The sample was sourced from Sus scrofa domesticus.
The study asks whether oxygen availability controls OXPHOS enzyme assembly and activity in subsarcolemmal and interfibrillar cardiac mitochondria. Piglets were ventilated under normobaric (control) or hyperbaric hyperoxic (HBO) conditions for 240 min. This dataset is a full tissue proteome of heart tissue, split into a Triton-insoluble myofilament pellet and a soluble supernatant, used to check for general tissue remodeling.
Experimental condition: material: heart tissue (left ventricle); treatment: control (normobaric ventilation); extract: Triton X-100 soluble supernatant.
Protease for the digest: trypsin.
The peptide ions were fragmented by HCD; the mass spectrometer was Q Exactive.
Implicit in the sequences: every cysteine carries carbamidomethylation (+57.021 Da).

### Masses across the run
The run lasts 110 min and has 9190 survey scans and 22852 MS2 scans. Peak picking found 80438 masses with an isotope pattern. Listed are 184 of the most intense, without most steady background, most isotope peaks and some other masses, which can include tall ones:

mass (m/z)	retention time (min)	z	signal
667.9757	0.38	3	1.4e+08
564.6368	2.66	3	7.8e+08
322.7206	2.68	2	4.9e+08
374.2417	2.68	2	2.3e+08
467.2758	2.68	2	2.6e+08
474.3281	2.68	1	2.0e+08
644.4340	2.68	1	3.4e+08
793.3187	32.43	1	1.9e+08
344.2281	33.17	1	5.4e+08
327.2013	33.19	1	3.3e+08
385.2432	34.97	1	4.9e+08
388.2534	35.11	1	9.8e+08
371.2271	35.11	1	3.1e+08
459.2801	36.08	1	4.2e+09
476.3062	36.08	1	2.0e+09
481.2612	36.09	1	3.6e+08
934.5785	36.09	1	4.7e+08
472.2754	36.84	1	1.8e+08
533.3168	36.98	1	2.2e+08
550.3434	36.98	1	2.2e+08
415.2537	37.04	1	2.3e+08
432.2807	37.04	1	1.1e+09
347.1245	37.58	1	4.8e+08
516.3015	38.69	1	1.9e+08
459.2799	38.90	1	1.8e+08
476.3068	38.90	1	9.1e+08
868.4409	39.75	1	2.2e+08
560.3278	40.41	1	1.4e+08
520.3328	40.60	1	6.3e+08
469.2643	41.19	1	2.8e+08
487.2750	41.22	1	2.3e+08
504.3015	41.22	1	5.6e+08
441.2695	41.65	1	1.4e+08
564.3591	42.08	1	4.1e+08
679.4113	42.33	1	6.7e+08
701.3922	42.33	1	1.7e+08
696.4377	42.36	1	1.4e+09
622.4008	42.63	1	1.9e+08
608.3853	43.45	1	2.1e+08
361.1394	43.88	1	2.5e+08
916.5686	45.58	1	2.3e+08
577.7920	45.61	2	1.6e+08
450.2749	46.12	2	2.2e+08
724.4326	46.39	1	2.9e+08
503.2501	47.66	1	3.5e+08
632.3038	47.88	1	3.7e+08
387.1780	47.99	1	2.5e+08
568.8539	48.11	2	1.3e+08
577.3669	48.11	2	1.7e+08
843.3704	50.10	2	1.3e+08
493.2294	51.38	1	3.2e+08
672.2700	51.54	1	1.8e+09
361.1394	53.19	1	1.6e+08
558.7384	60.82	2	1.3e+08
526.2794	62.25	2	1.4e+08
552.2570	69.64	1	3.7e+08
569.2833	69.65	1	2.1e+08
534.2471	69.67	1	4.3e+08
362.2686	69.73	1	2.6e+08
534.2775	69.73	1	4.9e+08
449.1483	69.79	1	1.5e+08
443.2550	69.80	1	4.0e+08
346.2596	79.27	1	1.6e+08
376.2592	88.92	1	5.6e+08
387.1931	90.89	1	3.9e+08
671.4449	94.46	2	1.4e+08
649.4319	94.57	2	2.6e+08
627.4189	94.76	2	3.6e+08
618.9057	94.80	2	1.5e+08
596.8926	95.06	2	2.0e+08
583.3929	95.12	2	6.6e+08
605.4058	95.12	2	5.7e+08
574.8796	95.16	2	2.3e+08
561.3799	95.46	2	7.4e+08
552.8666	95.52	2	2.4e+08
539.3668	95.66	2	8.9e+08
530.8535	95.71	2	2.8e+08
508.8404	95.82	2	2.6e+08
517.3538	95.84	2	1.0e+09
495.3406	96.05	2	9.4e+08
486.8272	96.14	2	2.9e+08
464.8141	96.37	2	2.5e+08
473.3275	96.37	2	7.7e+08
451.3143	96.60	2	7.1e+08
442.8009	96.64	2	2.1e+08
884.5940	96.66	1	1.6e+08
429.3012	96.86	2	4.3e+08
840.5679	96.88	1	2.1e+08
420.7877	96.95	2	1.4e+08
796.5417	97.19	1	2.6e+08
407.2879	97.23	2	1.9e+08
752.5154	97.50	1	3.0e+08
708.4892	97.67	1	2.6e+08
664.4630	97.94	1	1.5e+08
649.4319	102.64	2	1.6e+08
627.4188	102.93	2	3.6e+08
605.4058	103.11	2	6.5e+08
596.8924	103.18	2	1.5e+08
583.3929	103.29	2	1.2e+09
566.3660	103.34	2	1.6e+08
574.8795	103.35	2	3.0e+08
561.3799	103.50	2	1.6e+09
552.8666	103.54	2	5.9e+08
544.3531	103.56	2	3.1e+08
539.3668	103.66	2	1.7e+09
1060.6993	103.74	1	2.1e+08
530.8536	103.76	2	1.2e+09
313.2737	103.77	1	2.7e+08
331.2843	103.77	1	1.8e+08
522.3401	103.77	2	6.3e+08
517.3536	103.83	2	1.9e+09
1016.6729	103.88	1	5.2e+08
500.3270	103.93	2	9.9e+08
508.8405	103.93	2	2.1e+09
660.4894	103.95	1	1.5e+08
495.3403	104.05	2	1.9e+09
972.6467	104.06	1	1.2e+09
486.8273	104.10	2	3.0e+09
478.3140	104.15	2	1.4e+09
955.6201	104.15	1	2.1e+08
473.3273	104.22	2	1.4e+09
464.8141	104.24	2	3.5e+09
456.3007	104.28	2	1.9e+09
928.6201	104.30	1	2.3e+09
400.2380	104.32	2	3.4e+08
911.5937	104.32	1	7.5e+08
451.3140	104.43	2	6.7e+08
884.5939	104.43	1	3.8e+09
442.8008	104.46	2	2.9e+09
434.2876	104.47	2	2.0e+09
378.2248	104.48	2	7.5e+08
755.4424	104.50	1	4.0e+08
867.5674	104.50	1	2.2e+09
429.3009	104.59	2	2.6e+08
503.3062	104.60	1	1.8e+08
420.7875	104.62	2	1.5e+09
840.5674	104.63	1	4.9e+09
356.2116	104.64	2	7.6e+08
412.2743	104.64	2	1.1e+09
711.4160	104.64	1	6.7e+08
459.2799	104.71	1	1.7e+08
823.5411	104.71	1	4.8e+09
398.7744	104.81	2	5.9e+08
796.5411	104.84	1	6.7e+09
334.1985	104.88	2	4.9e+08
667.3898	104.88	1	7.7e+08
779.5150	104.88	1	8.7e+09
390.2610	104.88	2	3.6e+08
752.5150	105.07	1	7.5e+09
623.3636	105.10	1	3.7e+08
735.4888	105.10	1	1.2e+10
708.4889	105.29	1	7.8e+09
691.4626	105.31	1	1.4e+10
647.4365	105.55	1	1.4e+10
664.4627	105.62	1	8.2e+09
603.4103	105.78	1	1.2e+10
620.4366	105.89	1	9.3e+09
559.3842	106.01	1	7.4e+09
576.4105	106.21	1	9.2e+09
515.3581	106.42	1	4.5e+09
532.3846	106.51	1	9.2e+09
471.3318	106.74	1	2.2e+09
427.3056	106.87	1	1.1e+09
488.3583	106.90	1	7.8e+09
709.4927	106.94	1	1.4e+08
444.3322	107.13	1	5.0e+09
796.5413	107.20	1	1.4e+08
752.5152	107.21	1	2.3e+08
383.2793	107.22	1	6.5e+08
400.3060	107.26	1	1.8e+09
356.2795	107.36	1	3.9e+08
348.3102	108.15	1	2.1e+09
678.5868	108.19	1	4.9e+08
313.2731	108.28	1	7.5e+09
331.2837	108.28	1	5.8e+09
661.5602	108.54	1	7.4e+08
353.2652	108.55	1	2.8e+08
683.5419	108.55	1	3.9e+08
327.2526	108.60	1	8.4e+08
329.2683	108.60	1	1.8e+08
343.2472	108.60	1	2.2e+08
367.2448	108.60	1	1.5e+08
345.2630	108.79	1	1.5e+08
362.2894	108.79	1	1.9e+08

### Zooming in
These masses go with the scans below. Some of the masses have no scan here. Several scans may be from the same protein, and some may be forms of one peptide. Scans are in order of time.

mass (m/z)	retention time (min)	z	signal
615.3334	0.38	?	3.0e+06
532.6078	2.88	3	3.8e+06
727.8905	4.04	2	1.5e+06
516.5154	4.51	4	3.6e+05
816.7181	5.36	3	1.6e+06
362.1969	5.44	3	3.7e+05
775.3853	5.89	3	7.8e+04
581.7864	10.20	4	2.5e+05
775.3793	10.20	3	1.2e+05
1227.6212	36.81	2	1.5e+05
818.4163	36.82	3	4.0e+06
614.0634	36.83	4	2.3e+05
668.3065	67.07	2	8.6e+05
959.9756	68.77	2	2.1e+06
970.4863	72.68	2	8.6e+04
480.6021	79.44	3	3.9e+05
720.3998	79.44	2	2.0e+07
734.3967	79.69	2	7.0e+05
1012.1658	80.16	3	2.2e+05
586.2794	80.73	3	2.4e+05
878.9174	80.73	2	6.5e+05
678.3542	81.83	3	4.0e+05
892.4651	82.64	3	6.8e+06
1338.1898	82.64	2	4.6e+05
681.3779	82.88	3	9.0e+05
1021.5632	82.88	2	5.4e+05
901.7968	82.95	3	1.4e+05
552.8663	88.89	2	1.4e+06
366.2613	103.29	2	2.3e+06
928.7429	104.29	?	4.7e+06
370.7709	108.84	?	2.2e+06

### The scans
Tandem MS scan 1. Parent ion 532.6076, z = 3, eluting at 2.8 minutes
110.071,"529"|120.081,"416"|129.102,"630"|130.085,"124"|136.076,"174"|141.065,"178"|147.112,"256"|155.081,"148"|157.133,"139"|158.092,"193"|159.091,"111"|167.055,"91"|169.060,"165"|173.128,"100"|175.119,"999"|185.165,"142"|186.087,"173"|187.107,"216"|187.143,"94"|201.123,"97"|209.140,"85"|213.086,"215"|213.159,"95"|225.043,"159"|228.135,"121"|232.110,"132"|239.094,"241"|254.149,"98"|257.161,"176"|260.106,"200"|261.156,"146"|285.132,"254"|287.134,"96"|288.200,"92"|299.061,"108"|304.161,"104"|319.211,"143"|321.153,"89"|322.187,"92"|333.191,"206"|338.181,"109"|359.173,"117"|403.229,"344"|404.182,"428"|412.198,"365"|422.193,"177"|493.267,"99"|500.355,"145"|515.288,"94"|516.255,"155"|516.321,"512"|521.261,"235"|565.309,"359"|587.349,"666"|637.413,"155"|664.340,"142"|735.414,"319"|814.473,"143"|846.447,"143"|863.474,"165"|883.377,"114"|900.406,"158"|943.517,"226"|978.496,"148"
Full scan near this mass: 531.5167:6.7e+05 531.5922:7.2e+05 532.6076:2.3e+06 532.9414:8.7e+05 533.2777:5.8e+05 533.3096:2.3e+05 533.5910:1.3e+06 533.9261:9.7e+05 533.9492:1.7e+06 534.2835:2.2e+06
Peptide call: HFHVPDQGINIYR
Confidence in the match: 99%
Other possibilities: none
Fragment ions: y1 175.119, y2 338.181, y4 565.309, y6 735.414, y7 863.474, y8 978.496, b2 285.132, b3 422.193, b4 521.261, b9++ 516.255, y1-NH3 158.092, y2-NH3 321.153, y7-NH3 846.447, b3-H2O 404.182, b8-H2O 900.406, a4 493.267, H immonium 110.071, F immonium 120.081, Y immonium 136.076

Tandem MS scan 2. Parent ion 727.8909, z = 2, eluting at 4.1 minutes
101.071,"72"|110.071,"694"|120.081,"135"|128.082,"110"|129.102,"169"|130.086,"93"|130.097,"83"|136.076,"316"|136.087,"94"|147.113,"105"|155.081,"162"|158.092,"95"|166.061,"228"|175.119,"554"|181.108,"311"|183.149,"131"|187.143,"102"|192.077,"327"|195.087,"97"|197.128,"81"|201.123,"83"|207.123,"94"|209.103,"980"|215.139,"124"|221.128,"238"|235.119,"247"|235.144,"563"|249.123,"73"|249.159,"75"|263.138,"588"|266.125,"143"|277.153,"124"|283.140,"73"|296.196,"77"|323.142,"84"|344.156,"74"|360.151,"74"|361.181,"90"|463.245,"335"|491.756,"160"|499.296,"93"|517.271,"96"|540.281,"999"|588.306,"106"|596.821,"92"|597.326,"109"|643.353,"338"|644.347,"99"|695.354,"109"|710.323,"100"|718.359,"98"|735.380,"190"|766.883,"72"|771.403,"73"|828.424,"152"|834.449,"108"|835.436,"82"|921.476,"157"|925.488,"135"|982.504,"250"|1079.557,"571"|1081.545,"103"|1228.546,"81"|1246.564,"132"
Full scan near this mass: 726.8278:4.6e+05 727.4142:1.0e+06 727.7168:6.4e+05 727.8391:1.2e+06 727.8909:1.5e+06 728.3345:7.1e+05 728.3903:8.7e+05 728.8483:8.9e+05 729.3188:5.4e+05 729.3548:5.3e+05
Peptide call: YVLPGPGQGSPQVR
Confidence in the match: 99%
Other possibilities: none
Fragment ions: y1 175.119, y4 499.296, y6 643.353, y7 771.403, y8 828.424, y9 925.488, y9++ 463.245, y10 982.504, y10++ 491.756, y11 1079.557, y11++ 540.281, y12++ 596.821, b2 263.138, y1-NH3 158.092, y12-NH3++ 588.306, a2 235.144, int(PG) 155.081, int(PGQ) 283.140, Q immonium 101.071, Y immonium 136.076, y12++ iso1 597.326

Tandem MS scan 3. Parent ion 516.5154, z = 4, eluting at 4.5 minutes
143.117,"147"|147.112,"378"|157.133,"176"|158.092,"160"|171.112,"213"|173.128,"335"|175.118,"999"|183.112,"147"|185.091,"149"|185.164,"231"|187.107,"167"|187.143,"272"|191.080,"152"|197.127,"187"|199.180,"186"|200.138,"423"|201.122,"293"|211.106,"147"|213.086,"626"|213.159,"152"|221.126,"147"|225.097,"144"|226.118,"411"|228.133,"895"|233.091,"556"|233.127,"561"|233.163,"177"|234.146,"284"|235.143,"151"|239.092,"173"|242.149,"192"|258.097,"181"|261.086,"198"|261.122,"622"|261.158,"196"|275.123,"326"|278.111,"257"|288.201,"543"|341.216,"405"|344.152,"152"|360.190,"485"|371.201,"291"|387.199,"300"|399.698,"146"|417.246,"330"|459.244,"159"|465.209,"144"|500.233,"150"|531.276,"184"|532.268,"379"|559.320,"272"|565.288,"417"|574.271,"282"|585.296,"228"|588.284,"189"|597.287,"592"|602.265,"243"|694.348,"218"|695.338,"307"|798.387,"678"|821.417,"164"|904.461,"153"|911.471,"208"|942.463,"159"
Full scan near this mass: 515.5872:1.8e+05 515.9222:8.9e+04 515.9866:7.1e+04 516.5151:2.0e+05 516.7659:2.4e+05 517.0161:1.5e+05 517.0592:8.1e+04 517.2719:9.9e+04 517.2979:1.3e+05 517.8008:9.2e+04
Peptide call: VQIFAPDVPQM(ox)HVVDHSK
Confidence in the match: 99%
Other possibilities: none
Fragment ions: y1 147.112, y2 234.146, y3 371.201, y5 585.296, y7 821.417, y10++ 597.287, b2 228.133, b3 341.216, b5 559.320, y8-CH4SO 904.461, y10-CH4SO++ 565.288, y10-H2O++ 588.284, b2-NH3 211.106, a2 200.138
Apparently also in the isolation window: YNPYVLPVHCTGK, 3+, precursor 516.59. Ions: b2 278.111, y4 465.209, y5 602.265, y7 798.387, y8 911.471

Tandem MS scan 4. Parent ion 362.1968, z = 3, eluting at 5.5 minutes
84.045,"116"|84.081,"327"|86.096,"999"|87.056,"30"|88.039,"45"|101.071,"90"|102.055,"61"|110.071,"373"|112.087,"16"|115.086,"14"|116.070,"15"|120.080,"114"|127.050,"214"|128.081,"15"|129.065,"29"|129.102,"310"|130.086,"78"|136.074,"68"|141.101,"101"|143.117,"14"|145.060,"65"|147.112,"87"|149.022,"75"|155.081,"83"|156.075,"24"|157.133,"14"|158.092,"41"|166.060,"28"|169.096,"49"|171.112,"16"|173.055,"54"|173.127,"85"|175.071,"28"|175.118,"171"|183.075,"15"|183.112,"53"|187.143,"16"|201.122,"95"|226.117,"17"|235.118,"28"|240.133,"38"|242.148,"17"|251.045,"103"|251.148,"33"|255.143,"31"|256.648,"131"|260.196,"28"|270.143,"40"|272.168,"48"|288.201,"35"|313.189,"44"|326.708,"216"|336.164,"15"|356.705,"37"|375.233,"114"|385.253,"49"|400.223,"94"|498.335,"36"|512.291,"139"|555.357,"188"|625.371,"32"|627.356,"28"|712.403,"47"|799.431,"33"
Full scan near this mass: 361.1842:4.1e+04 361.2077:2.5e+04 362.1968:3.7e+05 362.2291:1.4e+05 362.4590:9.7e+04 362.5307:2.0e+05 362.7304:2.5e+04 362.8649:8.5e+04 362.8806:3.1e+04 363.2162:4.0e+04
Peptide call: GDLSSLHSLR
Confidence in the match: 99%
Other possibilities: none
Fragment ions: y1 175.118, y2 288.201, y3 375.233, y4 512.291, y4++ 256.648, y5 625.371, y5++ 313.189, y6 712.403, y6++ 356.705, y7 799.431, y7++ 400.223, b2 173.055, y1-NH3 158.092, a2 145.060, int(LS-CO) 173.127, int(SS) 175.071, int(LS-H2O) 183.112, int(LS) 201.122, int(LH) 251.148, L/I immonium 86.096, D immonium 88.039, H immonium 110.071, R-NH3 immonium 112.087

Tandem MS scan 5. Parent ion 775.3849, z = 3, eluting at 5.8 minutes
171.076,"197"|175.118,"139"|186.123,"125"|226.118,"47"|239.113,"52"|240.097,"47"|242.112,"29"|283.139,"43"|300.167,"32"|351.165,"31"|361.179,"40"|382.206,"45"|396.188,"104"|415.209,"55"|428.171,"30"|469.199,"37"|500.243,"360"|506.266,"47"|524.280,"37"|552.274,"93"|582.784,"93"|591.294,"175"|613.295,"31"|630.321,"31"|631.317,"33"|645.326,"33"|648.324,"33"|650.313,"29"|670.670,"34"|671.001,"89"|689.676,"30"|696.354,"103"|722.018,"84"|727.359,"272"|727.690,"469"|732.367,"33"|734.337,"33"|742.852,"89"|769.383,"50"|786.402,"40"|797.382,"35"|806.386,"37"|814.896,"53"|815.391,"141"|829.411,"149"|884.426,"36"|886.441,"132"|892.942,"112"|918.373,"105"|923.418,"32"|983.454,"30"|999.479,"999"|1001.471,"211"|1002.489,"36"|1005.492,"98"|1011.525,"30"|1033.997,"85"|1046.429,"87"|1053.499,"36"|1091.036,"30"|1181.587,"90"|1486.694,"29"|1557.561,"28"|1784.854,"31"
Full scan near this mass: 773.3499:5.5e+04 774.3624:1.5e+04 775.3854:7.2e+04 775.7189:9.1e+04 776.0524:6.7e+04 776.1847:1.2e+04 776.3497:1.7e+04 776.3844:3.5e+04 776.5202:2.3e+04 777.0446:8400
Peptide call: GSP(ox)GP(ox)QGVKGENGKP(ox)GPSGLNGER
Confidence in the match: 30%
Other possibilities: none
Fragment ions: y1 175.118, y3 361.179, y6 645.326, y8 829.411, y8++ 415.209, y10 999.479, y10++ 500.243, y15++ 742.852, y20++ 1005.492, y21++ 1033.997, y21+++ 689.676, y22+++ 727.359, b5 428.171, y15-NH3++ 734.337, b3-H2O 240.097, int(GPS) 242.112, int(NGK) 300.167, int(P(ox)GP(ox)QG) 469.199, y22+++ iso1 727.690

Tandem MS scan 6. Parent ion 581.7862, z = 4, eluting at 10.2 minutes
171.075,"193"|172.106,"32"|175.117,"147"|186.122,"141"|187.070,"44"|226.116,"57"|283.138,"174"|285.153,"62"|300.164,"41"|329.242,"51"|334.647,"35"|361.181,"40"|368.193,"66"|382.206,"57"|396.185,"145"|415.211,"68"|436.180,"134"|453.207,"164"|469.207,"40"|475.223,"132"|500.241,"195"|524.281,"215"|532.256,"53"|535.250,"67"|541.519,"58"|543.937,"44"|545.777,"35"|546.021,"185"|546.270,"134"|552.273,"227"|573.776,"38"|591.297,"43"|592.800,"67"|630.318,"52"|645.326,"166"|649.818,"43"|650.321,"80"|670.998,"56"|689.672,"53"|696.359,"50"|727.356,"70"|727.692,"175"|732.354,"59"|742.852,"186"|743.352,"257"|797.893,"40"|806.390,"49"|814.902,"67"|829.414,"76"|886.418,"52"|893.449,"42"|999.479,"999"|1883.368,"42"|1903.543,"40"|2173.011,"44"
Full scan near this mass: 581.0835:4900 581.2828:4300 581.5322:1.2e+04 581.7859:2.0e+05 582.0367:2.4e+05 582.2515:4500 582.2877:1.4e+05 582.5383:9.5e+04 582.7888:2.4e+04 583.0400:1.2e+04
Peptide call: GSP(ox)GP(ox)QGVKGENGKP(ox)GPSGLNGER
Confidence in the match: 50%
Other possibilities: none
Fragment ions: y1 175.117, y3 361.181, y4 475.223, y6 645.326, y7 732.354, y8 829.414, y8++ 415.211, y10 999.479, y10++ 500.241, y12++ 592.800, y13++ 649.818, y15++ 742.852, y21+++ 689.672, y22+++ 727.356, y16-H2O++ 797.893, int(QGV) 285.153, int(NGK) 300.164, y22+++ iso1 727.692, y15++ iso1 743.352

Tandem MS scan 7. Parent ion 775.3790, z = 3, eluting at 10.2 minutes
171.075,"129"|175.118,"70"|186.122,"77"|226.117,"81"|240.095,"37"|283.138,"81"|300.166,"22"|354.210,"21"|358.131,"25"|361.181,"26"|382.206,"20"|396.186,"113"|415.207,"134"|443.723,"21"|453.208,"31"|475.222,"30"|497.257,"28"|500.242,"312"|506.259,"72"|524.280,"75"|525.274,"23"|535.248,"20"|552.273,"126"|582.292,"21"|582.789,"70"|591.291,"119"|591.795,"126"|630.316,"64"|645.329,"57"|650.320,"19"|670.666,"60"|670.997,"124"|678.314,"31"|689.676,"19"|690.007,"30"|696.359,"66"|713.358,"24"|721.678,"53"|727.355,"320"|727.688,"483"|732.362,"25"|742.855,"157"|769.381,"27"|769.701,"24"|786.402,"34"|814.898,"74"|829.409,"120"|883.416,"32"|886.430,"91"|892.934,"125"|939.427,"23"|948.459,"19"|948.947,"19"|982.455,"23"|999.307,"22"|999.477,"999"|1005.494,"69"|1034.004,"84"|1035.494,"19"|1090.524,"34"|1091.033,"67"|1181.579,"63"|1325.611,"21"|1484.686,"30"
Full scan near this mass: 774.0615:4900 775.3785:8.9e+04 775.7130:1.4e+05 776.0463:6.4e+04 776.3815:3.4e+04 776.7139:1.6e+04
Peptide call: GSP(ox)GP(ox)QGVKGENGKP(ox)GPSGLNGER
Confidence in the match: 70%
Other possibilities: none
Fragment ions: y1 175.118, y3 361.181, y4 475.222, y6 645.329, y7 732.362, y8 829.409, y8++ 415.207, y9 886.430, y9++ 443.723, y10 999.477, y10++ 500.242, y15 1484.686, y15++ 742.855, y20++ 1005.494, y21++ 1034.004, y21+++ 689.676, y22++ 1090.524, y22+++ 727.355, y10-NH3 982.455, b3-H2O 240.095, prec-NH3+++ 769.701, int(P(ox)G) 171.075, int(KG) 186.122, int(NGK) 300.166, int(GENG) 358.131, y21+++ iso1 690.007, y22+++ iso1 727.688, y22++ iso1 1091.033

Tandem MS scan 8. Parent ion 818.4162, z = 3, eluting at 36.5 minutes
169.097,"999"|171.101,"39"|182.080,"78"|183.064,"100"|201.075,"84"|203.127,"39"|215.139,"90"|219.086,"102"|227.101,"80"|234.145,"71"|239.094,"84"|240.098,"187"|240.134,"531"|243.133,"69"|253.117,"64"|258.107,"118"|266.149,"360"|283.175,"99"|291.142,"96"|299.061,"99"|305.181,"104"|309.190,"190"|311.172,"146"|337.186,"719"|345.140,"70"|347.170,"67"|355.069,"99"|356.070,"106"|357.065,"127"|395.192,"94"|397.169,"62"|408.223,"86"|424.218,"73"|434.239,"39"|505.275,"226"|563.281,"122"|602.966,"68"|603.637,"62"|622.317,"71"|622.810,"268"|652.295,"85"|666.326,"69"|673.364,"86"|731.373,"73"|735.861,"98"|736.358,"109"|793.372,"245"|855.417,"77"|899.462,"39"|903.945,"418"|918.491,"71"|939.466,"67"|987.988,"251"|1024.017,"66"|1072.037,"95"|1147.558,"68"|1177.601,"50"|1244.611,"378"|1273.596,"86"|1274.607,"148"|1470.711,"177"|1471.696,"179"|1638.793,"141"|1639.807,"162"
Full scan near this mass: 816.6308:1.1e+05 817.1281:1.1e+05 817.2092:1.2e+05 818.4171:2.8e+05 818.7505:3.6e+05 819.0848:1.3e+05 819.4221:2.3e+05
Peptide call: AAPAPAPAPAPAPEPPKEPEFDASK
Confidence in the match: 98%
Other possibilities: none
Fragment ions: y2 234.145, y3 305.181, y7 793.372, y10 1147.558, y11 1244.611, y11++ 622.810, y13 1470.711, y13++ 735.861, y15 1638.793, y16++ 855.417, y17++ 903.945, y18++ 939.466, y19++ 987.988, y21++ 1072.037, b3 240.134, b4 311.172, b5 408.223, a4 283.175, int(PAP) 266.149, int(APAP) 337.186, int(PAPE) 395.192, int(PAPAP) 434.239, int(PAPAPA) 505.275, int(PAPAPE) 563.281, y13++ iso1 736.358, y15 iso1 1639.807

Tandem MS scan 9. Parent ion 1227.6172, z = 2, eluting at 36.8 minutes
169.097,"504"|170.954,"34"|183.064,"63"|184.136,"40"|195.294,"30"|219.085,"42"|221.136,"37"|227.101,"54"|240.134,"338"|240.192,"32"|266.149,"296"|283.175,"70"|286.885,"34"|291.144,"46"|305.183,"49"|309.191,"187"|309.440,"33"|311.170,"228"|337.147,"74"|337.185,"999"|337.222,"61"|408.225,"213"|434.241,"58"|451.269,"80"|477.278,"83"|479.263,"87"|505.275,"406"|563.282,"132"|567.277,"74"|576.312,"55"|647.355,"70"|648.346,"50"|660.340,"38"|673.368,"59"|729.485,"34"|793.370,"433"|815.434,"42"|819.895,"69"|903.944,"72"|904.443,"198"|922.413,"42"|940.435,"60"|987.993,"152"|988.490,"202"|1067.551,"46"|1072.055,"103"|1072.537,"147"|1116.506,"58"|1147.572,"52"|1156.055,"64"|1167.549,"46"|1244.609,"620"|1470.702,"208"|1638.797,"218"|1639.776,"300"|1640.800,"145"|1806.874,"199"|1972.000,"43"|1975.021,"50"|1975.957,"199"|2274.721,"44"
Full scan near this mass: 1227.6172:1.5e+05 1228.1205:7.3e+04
Peptide call: AAPAPAPAPAPAPEPPKEPEFDASK selected as M+1
Confidence in the match: 98%
Other possibilities: none
Fragment ions: y3 305.183, y5 567.277, y7 793.370, y8 922.413, y10 1147.572, y11 1244.609, y13 1470.702, y15 1638.797, y15++ 819.895, y17 1806.874, y17++ 903.944, y19++ 987.993, y21++ 1072.055, b3 240.134, b4 311.170, b5 408.225, b6 479.263, b7 576.312, b8 647.355, b10 815.434, a4 283.175, a6 451.269, int(PAP) 266.149, int(APAP) 337.185, int(PAPAP) 434.241, int(PAPAPA) 505.275, int(PAPAPE) 563.282, y17++ iso1 904.443, y19++ iso1 988.490

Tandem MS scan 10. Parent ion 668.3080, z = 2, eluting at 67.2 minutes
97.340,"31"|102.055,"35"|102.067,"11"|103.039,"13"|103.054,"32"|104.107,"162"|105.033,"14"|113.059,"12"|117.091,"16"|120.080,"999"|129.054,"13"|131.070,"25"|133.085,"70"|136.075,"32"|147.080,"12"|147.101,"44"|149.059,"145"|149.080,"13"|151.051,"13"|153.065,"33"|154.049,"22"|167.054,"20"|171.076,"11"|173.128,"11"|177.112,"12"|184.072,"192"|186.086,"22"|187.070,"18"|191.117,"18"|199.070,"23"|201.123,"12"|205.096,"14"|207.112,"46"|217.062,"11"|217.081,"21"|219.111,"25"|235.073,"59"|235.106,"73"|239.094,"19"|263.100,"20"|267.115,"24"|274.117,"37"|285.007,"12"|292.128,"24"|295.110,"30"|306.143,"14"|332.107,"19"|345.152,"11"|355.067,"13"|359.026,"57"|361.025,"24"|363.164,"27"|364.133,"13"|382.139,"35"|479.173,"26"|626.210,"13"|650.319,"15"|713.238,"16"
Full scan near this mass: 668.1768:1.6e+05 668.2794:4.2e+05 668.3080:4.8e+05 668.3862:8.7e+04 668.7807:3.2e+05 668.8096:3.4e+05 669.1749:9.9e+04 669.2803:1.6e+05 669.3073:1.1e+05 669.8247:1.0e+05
Peptide call: unknown

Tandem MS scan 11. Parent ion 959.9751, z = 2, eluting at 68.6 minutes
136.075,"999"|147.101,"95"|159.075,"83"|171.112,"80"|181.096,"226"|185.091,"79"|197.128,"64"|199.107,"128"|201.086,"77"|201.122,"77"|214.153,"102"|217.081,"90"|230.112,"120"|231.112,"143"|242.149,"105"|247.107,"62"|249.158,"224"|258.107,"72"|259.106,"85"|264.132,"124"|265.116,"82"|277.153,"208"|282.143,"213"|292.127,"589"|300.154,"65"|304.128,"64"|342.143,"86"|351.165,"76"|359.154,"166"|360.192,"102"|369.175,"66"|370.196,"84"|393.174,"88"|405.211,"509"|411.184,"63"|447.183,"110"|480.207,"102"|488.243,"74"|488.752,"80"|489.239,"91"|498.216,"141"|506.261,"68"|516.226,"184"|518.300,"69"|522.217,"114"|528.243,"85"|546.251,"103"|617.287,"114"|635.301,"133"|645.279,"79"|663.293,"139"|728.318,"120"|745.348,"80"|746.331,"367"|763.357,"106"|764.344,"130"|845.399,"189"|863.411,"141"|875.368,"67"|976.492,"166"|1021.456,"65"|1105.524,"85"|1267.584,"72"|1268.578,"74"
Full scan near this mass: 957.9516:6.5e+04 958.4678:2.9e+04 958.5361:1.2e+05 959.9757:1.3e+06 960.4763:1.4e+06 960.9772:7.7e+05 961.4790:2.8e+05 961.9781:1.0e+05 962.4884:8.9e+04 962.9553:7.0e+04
Peptide call: no peptide assigned

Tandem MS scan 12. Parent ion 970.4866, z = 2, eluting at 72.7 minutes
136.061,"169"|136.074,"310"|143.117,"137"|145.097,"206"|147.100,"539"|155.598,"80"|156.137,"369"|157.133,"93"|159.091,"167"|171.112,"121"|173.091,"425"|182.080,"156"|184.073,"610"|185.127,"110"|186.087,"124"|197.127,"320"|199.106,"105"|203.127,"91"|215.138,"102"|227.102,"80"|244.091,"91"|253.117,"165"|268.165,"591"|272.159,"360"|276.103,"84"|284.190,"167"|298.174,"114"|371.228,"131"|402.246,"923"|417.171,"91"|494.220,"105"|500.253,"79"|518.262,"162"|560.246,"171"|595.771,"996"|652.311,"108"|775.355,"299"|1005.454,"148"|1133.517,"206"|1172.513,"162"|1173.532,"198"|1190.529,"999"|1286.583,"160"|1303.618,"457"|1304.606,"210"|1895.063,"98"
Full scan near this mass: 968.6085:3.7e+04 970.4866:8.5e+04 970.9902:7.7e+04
Peptide call: TGLVM(ox)QETEQGLVALTAY
Confidence in the match: 99%
Other possibilities: none
Fragment ions: y1 182.080, y2 253.117, b3 272.159, b4 371.228, b5 518.262, b7 775.355, b9 1005.454, b10 1133.517, b11 1190.529, b12 1303.618, b5-H2O 500.253, b11-H2O 1172.513, b12-NH3 1286.583, Y immonium 136.074

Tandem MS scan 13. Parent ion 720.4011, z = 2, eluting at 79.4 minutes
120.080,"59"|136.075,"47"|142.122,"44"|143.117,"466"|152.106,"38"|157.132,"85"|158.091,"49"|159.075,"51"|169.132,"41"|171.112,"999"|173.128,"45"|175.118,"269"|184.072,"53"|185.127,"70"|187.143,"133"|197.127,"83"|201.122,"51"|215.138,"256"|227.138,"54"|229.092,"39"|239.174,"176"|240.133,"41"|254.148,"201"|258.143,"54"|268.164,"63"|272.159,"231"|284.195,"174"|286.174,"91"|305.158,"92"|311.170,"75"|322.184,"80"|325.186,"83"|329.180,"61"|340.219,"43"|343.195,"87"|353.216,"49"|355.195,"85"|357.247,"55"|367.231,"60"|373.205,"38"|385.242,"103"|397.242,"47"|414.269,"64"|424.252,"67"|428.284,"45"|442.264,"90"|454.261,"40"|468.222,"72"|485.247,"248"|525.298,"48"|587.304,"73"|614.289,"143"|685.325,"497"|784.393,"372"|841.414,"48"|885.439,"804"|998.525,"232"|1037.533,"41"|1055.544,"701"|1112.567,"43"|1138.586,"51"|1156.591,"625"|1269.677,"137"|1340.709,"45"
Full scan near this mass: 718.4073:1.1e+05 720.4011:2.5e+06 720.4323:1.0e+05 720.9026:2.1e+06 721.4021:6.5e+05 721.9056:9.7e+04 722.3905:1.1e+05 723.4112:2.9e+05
Peptide call: VALTGLTVAEYFR
Confidence in the match: 99%
Other possibilities: none
Fragment ions: y1 175.118, y2 322.184, y3 485.247, y4 614.289, y5 685.325, y6 784.393, y7 885.439, y8 998.525, y9 1055.544, y10 1156.591, y11 1269.677, y12 1340.709, b2 171.112, b3 284.195, b4 385.242, b5 442.264, y1-NH3 158.091, y2-NH3 305.158, y3-NH3 468.222, y9-H2O 1037.533, y10-H2O 1138.586, b4-H2O 367.231, b5-H2O 424.252, a2 143.117, a4 357.247, a5 414.269, int(AL-CO) 157.132, int(TG) 159.075, int(TV-CO) 173.128, int(AL) 185.127, int(LT-CO) 187.143, int(LT-H2O) 197.127, int(TV) 201.122, int(LT) 215.138, int(LTG-H2O) 254.148, int(ALT-H2O) 268.164, int(LTG) 272.159, int(ALT) 286.174, int(ALTG) 343.195, int(TGLT) 373.205, F immonium 120.080, Y immonium 136.075

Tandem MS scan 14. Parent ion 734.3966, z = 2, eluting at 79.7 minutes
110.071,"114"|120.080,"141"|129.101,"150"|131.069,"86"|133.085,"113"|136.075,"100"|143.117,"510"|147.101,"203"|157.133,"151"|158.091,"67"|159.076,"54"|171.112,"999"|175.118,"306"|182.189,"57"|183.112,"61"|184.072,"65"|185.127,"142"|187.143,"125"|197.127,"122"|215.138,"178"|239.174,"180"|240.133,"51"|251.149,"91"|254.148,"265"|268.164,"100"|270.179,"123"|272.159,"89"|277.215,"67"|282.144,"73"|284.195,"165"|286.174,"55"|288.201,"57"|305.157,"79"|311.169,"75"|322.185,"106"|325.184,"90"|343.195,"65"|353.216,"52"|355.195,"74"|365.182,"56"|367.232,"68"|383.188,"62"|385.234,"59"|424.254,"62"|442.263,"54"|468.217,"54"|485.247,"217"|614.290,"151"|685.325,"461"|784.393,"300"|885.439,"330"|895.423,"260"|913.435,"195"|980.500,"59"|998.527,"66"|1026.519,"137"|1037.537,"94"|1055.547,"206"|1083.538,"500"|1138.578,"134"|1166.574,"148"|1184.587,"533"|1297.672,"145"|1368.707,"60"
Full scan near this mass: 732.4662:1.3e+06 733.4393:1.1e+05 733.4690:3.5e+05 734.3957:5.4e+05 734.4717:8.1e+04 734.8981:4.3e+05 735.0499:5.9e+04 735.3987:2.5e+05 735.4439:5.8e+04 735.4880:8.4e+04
Against scan 13, this peptide measures about 27.99 Da heavier. The peaks in common include scan 13's b3, b5, y1, y2, y3, y4, y5 and y6. Moved by the same mass: scan 13's y7 to 913.435, y8 to 1026.519, y9 to 1083.538, y10 to 1184.587, y11 to 1297.672.
Peptide call: VALTGLT(fo)VAEYFR
Confidence in the match: 90%
Other possibilities: none
Fragment ions: y1 175.118, y2 322.185, y3 485.247, y4 614.290, y5 685.325, y6 784.393, y7 913.435, y8 1026.519, y9 1083.538, y10 1184.587, y11 1297.672, y12 1368.707, b2 171.112, b3 284.195, b5 442.263, y1-NH3 158.091, y2-NH3 305.157, y3-NH3 468.217, y7-H2O 895.423, y10-H2O 1166.574, b4-H2O 367.232, b5-H2O 424.254, a2 143.117, int(AL-CO) 157.133, int(TG) 159.076, int(AL) 185.127, int(LT-CO) 187.143, int(LT-H2O) 197.127, int(LT) 215.138, int(LTG-H2O) 254.148, int(ALT-H2O) 268.164, int(LTG) 272.159, int(ALT) 286.174, int(ALTG) 343.195, F immonium 120.080, Y immonium 136.075

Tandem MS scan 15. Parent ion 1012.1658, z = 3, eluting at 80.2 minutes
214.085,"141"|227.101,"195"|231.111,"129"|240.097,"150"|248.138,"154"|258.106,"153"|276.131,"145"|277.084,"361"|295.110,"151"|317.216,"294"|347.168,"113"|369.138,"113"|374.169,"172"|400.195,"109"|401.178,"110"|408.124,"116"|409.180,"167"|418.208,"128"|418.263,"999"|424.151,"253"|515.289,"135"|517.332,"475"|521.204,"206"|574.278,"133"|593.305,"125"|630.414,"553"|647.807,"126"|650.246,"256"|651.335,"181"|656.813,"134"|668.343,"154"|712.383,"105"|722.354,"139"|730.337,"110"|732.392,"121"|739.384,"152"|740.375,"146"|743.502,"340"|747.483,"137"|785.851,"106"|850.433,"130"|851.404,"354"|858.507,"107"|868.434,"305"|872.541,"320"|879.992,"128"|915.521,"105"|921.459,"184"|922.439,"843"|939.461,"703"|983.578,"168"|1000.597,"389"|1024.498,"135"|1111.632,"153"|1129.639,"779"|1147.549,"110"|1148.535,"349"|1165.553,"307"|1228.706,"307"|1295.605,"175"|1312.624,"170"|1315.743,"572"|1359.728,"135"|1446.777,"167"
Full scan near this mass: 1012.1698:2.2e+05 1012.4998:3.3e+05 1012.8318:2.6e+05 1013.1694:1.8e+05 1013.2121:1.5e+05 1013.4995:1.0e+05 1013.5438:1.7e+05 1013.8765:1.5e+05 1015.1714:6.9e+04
Peptide call: QFAAIHAEAPEFM(ox)EMSVEQEILVTGIK
Confidence in the match: 95%
Other possibilities: none
Fragment ions: y3 317.216, y4 418.263, y5 517.332, y6 630.414, y7 743.502, y8 872.541, y9 1000.597, y10 1129.639, y11 1228.706, y12 1315.743, y13 1446.777, y20++ 1148.535, b2 276.131, b3 347.168, b4 418.208, b6 668.343, b7 739.384, b8 868.434, b9 939.461, b11 1165.553, b12 1312.624, b12++ 656.813, b13++ 730.337, y9-NH3 983.578, y10-H2O 1111.632, b4-H2O 400.195, b4-NH3 401.178, b7-NH3 722.354, b8-NH3 851.404, b9-H2O 921.459, b9-NH3 922.439, b11-H2O 1147.549, b11-H2O++ 574.278, b12-NH3 1295.605, b12-H2O++ 647.807, b14-H2O++ 785.851, a2 248.138, int(PE) 227.101, int(EQ-H2O) 240.097, int(EQ) 258.106, int(M(ox)E) 277.084, int(FM(ox)) 295.110, int(PEF) 374.169, int(M(ox)EM) 408.124, int(HAEA) 409.180, int(EFM(ox)) 424.151, int(PEFM(ox)) 521.204, int(PEFM(ox)E) 650.246

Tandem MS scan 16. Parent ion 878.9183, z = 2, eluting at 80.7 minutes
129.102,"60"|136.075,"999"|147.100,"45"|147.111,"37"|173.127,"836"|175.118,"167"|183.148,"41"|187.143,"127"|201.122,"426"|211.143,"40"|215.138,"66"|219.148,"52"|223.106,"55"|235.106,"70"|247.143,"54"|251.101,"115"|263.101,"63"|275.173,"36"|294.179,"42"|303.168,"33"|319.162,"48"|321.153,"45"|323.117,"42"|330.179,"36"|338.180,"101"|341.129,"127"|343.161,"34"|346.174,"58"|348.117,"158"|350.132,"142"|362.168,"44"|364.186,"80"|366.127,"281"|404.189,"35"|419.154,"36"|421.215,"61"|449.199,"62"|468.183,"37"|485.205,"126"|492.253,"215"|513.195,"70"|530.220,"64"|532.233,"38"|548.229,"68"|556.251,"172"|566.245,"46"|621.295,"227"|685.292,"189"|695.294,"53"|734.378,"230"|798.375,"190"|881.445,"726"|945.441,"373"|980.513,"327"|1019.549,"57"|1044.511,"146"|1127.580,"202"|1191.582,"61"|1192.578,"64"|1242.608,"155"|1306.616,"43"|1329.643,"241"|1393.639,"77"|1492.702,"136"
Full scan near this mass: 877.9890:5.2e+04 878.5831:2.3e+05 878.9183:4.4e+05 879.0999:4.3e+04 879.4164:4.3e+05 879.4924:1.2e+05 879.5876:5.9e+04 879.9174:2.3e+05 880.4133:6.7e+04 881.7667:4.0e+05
Peptide call: SIYSDFVFLEAM(ox)YR
Confidence in the match: 99%
Other possibilities: none
Fragment ions: y1 175.118, y2 338.180, y4 556.251, y5 685.292, y6 798.375, y7 945.441, y8 1044.511, y9 1191.582, y10 1306.616, y11 1393.639, b2 201.122, b3 364.186, b5 566.245, y2-NH3 321.153, y3-CH4SO 421.215, y3-NH3 468.183, y4-CH4SO 492.253, y5-CH4SO 621.295, y6-CH4SO 734.378, y7-CH4SO 881.445, y8-CH4SO 980.513, y9-CH4SO 1127.580, y10-CH4SO 1242.608, y11-CH4SO 1329.643, y12-CH4SO 1492.702, b3-H2O 346.174, b5-H2O 548.229, b6-H2O 695.294, a2 173.127, int(FV-CO) 219.148, int(YS-CO) 223.106, int(DF-CO) 235.106, int(FV) 247.143, int(YS) 251.101, int(DF) 263.101, int(YSD-H2O) 348.117, int(SDF) 350.132, int(DFV) 362.168, int(YSD) 366.127, int(SDFV) 449.199, int(YSDF) 513.195, Y immonium 136.075, y9 iso1 1192.578

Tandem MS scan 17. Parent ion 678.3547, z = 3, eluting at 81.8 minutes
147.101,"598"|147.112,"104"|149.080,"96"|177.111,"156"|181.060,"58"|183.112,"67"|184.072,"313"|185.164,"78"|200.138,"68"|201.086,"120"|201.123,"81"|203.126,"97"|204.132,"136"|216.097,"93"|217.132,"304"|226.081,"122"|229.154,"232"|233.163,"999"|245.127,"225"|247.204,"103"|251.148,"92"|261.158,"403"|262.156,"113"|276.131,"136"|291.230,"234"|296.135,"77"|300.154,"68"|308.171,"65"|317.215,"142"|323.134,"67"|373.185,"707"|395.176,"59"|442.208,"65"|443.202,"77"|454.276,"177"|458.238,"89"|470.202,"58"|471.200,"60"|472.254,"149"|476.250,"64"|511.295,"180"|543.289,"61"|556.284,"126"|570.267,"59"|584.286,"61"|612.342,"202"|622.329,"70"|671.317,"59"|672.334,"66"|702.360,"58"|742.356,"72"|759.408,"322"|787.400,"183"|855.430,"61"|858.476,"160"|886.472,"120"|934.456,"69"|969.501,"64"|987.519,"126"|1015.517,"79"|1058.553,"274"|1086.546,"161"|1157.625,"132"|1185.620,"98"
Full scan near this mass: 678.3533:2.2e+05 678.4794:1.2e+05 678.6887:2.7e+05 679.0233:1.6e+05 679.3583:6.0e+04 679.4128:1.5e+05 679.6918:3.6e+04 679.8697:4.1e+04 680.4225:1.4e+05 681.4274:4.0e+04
Peptide call: no confident match

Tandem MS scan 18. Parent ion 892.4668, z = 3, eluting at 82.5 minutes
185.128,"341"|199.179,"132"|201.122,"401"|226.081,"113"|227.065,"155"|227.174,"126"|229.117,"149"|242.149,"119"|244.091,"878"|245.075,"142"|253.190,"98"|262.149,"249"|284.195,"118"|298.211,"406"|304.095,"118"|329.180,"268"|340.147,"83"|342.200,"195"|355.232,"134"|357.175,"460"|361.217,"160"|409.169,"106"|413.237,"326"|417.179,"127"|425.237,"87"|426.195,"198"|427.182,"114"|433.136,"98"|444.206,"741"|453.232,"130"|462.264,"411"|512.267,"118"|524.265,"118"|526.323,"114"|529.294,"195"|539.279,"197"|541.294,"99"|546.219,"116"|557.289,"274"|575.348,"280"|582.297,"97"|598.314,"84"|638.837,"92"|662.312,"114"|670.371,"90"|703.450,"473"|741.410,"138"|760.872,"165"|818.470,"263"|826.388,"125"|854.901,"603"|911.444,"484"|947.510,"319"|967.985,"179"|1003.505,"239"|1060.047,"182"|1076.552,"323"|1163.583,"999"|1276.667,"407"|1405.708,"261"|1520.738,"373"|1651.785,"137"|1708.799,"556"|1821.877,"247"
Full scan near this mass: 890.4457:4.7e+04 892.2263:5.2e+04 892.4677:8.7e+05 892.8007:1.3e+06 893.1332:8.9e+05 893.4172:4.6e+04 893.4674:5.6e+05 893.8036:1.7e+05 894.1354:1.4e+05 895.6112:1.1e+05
Peptide call: SLQDIIAILGMDELSEEDKLTVSR
Confidence in the match: 99%
Other possibilities: none
Fragment ions: y2 262.149, y3 361.217, y4 462.264, y5 575.348, y7 818.470, y8 947.510, y9 1076.552, y10 1163.583, y10++ 582.297, y11 1276.667, y11++ 638.837, y12 1405.708, y13 1520.738, y13++ 760.872, y14 1651.785, y14++ 826.388, y15 1708.799, y15++ 854.901, y16 1821.877, y16++ 911.444, y17++ 967.985, y18++ 1003.505, y19++ 1060.047, b2 201.122, b3 329.180, b4 444.206, b5 557.289, b6 670.371, b7 741.410, b4-H2O 426.195, b4-NH3 427.182, b5-H2O 539.279, a5 529.294, int(IA) 185.128, int(II-CO) 199.179, int(DE-H2O) 227.065, int(II) 227.174, int(DI) 229.117, int(LQ) 242.149, int(QD) 244.091, int(DE) 245.075, int(ILG) 284.195, int(IIA) 298.211, int(GMD) 304.095, int(DII) 342.200, int(AILG) 355.232, int(LQD) 357.175, int(DIIA) 413.237, int(LGMD) 417.179, int(GMDE) 433.136

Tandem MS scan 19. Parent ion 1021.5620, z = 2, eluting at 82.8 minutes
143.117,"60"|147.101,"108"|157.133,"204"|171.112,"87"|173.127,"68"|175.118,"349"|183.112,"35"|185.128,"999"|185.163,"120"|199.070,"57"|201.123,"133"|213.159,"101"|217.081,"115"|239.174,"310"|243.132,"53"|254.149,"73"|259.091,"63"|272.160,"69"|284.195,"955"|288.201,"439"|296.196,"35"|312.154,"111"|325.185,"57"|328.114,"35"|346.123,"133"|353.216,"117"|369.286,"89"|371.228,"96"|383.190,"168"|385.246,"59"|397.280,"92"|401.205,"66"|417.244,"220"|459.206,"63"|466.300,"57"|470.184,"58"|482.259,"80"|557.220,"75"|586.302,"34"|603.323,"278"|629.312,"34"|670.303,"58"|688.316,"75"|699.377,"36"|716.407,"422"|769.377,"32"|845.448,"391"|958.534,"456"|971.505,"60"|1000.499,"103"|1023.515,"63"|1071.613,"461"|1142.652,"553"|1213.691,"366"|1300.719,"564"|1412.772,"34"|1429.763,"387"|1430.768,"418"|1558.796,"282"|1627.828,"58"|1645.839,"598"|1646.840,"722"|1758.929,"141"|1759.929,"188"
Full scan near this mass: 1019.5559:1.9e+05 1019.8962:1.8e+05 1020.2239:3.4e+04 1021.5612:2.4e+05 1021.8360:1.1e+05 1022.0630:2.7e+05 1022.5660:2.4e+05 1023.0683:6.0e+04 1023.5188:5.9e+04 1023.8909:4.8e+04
Peptide call: LAVLSEESAALLELWELR
Confidence in the match: 99%
Other possibilities: none
Fragment ions: y1 175.118, y2 288.201, y3 417.244, y4 603.323, y5 716.407, y6 845.448, y7 958.534, y8 1071.613, y9 1142.652, y10 1213.691, y11 1300.719, y12 1429.763, y13 1558.796, y14 1645.839, y15 1758.929, b2 185.128, b3 284.195, b4 397.280, b10 971.505, y4-NH3 586.302, y5-NH3 699.377, y14-H2O 1627.828, b5-H2O 466.300, a2 157.133, a4 369.286, int(AV-CO) 143.117, int(AV) 171.112, int(LS-CO) 173.127, int(LS-H2O) 183.112, int(VL-CO) 185.163, int(SE-H2O) 199.070, int(LS) 201.123, int(VL) 213.159, int(SE) 217.081, int(LE) 243.132, int(EE) 259.091, int(SEE-H2O) 328.114, int(SEE) 346.123, int(AVLS) 371.228, int(LSEE) 459.206, y12 iso1 1430.768, y14 iso1 1646.840, y15 iso1 1759.929

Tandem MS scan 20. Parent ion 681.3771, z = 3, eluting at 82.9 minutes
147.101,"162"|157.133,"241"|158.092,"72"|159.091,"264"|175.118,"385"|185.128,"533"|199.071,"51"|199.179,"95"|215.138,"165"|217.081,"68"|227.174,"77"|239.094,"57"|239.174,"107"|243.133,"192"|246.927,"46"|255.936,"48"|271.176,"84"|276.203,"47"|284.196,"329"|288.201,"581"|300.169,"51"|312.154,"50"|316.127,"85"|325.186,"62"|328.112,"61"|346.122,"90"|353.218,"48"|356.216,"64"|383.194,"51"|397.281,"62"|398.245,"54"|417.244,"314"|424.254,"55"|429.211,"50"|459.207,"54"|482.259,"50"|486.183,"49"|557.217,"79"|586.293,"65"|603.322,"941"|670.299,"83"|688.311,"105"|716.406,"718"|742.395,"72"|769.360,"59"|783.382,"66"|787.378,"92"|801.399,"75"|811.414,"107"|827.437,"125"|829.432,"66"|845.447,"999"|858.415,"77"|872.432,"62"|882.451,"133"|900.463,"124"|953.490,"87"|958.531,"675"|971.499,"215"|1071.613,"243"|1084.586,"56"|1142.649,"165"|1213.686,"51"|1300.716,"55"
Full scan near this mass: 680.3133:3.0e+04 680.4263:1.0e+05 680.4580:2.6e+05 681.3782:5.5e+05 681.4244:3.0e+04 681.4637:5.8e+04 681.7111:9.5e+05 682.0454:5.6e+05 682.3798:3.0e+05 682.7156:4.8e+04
The same neutral mass as scan 19, at another charge and at about the same time. The peaks in common include scan 19's y4, y5, y6, y7, y8, y9, y10 and y11.
Peptide call: LAVLSEESAALLELWELR
Confidence in the match: 99%
Other possibilities: none
Fragment ions: y1 175.118, y2 288.201, y3 417.244, y4 603.322, y5 716.406, y6 845.447, y7 958.531, y8 1071.613, y9 1142.649, y10 1213.686, y11 1300.716, b2 185.128, b3 284.196, b4 397.281, b7 742.395, b8 829.432, b9 900.463, b10 971.499, b11 1084.586, y1-NH3 158.092, y2-NH3 271.176, y4-NH3 586.293, y6-H2O 827.437, b8-H2O 811.414, b9-H2O 882.451, b10-H2O 953.490, a2 157.133, int(SE-H2O) 199.071, int(LL-CO) 199.179, int(LE-CO) 215.138, int(SE) 217.081, int(LL) 227.174, int(LE) 243.133, int(LW) 300.169, int(WE) 316.127, int(SEE-H2O) 328.112, int(SEE) 346.122, int(LLE) 356.216, int(ELW) 429.211, int(LSEE) 459.207, W immonium 159.091

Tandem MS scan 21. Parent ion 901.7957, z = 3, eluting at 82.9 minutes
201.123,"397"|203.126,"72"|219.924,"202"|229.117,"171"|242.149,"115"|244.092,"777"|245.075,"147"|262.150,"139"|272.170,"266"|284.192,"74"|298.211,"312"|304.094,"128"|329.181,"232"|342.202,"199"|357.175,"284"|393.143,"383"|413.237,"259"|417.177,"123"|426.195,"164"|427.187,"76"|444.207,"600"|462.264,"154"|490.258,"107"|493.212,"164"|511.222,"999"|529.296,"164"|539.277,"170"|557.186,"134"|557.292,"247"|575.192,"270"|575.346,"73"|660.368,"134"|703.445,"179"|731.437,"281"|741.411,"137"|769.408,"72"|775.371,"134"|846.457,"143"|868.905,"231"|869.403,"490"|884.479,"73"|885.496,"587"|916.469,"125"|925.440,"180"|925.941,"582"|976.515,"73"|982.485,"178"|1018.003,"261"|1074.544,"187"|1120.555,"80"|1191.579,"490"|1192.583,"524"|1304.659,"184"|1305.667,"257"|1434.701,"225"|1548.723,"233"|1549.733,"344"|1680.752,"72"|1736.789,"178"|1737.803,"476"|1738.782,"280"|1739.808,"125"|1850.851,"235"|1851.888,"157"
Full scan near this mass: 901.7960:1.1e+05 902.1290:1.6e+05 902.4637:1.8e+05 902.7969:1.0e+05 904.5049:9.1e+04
Relative to scan 18, this peptide measures about 27.99 Da heavier. Recurring here: scan 18's b2, b3, b4, b5, b7, y2, y4 and y5. Shifted by that mass, divided by the ion's charge: scan 18's y10 to 1191.579, y11 to 1304.659, y13 to 1548.723, y15 to 1736.789, y15++ to 868.905.
Peptide call: SLQDIIAILGMDELS(fo)EEDKLTVSR
Confidence in the match: 55%
Other possibilities: SLQDIIAILGMDELSEEDKLT(fo)VSR [25%]
The doubt is over which residue is modified.
Fragment ions for the leading candidate: y2 262.150, y4 462.264, y5 575.346, y6 703.445, y10 1191.579, y11 1304.659, y13 1548.723, y15 1736.789, y15++ 868.905, y16++ 925.440, b2 201.123, b3 329.181, b4 444.207, b5 557.292, b7 741.411, b4-H2O 426.195, b5-H2O 539.277, a5 529.296, int(IIA) 298.211, int(GMD) 304.094, int(DII) 342.202, int(LQD) 357.175, int(DIIA) 413.237, int(LGMD) 417.177, y10 iso1 1192.583, y11 iso1 1305.667, y13 iso1 1549.733

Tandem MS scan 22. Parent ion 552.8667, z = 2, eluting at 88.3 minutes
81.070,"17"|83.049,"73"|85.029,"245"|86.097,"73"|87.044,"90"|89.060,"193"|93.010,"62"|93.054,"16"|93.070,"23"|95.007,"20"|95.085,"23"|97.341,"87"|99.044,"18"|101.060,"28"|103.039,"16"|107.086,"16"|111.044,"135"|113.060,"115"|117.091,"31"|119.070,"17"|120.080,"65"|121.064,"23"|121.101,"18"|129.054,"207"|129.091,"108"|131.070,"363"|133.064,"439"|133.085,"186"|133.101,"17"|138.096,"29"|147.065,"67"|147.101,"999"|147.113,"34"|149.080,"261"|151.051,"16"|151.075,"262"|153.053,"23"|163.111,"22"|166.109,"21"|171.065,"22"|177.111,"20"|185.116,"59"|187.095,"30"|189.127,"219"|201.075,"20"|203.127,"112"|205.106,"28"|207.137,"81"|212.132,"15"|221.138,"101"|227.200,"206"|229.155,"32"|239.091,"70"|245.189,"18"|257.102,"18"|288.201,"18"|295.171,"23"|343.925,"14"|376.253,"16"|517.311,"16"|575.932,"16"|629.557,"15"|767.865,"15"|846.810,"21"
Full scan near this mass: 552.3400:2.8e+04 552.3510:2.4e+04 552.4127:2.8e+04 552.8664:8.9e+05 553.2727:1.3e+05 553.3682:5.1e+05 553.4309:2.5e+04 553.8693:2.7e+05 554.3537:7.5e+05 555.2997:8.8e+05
Peptide call: no confident match

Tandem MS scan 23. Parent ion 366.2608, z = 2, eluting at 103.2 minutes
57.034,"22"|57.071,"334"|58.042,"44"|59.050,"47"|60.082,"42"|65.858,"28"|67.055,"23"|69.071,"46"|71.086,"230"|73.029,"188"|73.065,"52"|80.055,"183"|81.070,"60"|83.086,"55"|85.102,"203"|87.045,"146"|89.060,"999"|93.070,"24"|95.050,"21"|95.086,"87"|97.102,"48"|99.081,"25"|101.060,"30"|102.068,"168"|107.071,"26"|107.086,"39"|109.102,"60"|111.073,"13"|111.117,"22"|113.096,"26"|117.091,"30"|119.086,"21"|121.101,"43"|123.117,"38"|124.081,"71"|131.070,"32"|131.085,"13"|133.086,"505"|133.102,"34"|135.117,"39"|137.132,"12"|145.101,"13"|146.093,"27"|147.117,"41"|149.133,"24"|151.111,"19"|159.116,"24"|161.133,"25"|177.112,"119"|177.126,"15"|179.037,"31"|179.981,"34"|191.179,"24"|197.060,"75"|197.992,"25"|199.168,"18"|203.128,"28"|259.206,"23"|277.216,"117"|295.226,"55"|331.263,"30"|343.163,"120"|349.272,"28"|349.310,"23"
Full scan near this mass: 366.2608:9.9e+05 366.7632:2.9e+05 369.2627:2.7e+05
Peptide call: not identified

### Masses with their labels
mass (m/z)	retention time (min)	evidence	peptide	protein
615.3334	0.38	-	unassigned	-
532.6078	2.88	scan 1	HFHVPDQGINIYR	ABLIM1
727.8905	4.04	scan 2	YVLPGPGQGSPQVR	XIRP1
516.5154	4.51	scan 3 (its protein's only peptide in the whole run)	VQIFAPDVPQM(ox)HVVDHSK	ES1 protein homolog, mitochondrial (A0A8D1Q4J9) (rests on one peptide)
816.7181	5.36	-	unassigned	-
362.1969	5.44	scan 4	GDLSSLHSLR	XIRP1
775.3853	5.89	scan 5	GSP(ox)GP(ox)QGVKGENGKP(ox)GPSGLNGER (only a guess)	COL3A1, if the peptide is right
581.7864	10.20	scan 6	GSP(ox)GP(ox)QGVKGENGKP(ox)GPSGLNGER (uncertain)	COL3A1, if the peptide is right
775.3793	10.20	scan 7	GSP(ox)GP(ox)QGVKGENGKP(ox)GPSGLNGER (uncertain)	COL3A1, if the peptide is right
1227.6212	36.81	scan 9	AAPAPAPAPAPAPEPPKEPEFDASK selected as M+1	MYL3
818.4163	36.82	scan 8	AAPAPAPAPAPAPEPPKEPEFDASK	MYL3
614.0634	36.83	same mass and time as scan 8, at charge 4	AAPAPAPAPAPAPEPPKEPEFDASK	MYL3
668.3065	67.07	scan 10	unassigned	-
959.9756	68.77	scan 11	unassigned	-
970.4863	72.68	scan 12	TGLVM(ox)QETEQGLVALTAY	XIRP1
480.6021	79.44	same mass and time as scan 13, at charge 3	VALTGLTVAEYFR	ATP5F1B
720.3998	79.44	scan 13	VALTGLTVAEYFR	ATP5F1B
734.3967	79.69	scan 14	VALTGLT(fo)VAEYFR	ATP5F1B
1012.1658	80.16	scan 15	QFAAIHAEAPEFM(ox)EMSVEQEILVTGIK	ATP5F1B
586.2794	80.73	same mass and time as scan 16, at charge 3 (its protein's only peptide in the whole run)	SIYSDFVFLEAM(ox)YR	NDUFA10 (rests on one peptide)
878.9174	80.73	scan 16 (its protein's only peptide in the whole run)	SIYSDFVFLEAM(ox)YR	NDUFA10 (rests on one peptide)
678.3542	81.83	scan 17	unassigned	-
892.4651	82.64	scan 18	SLQDIIAILGMDELSEEDKLTVSR	ATP5F1B
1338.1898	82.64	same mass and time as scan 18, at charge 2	SLQDIIAILGMDELSEEDKLTVSR	ATP5F1B
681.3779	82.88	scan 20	LAVLSEESAALLELWELR	SPTAN1
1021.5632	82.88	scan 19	LAVLSEESAALLELWELR	SPTAN1
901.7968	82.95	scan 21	SLQDIIAILGMDELS(fo)EEDKLTVSR (site uncertain)	ATP5F1B
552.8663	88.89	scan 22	unassigned	-
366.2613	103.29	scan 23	unassigned	-
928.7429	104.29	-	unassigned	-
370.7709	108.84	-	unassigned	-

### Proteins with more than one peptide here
- Scans 2, 4 and 12: 3 peptides of Xin actin binding repeat containing 1 (XIRP1, A0A8D1GT57). These scans cover residues 831-844, 919-936 and 962-971 of its 1861 residues.
- Scans 13, 14, 15, 18 and 21: 3 peptides of ATP synthase subunit beta (ATP5F1B, K7GLT8). These scans cover residues 204-230, 324-336 and 475-498 of its 570 residues.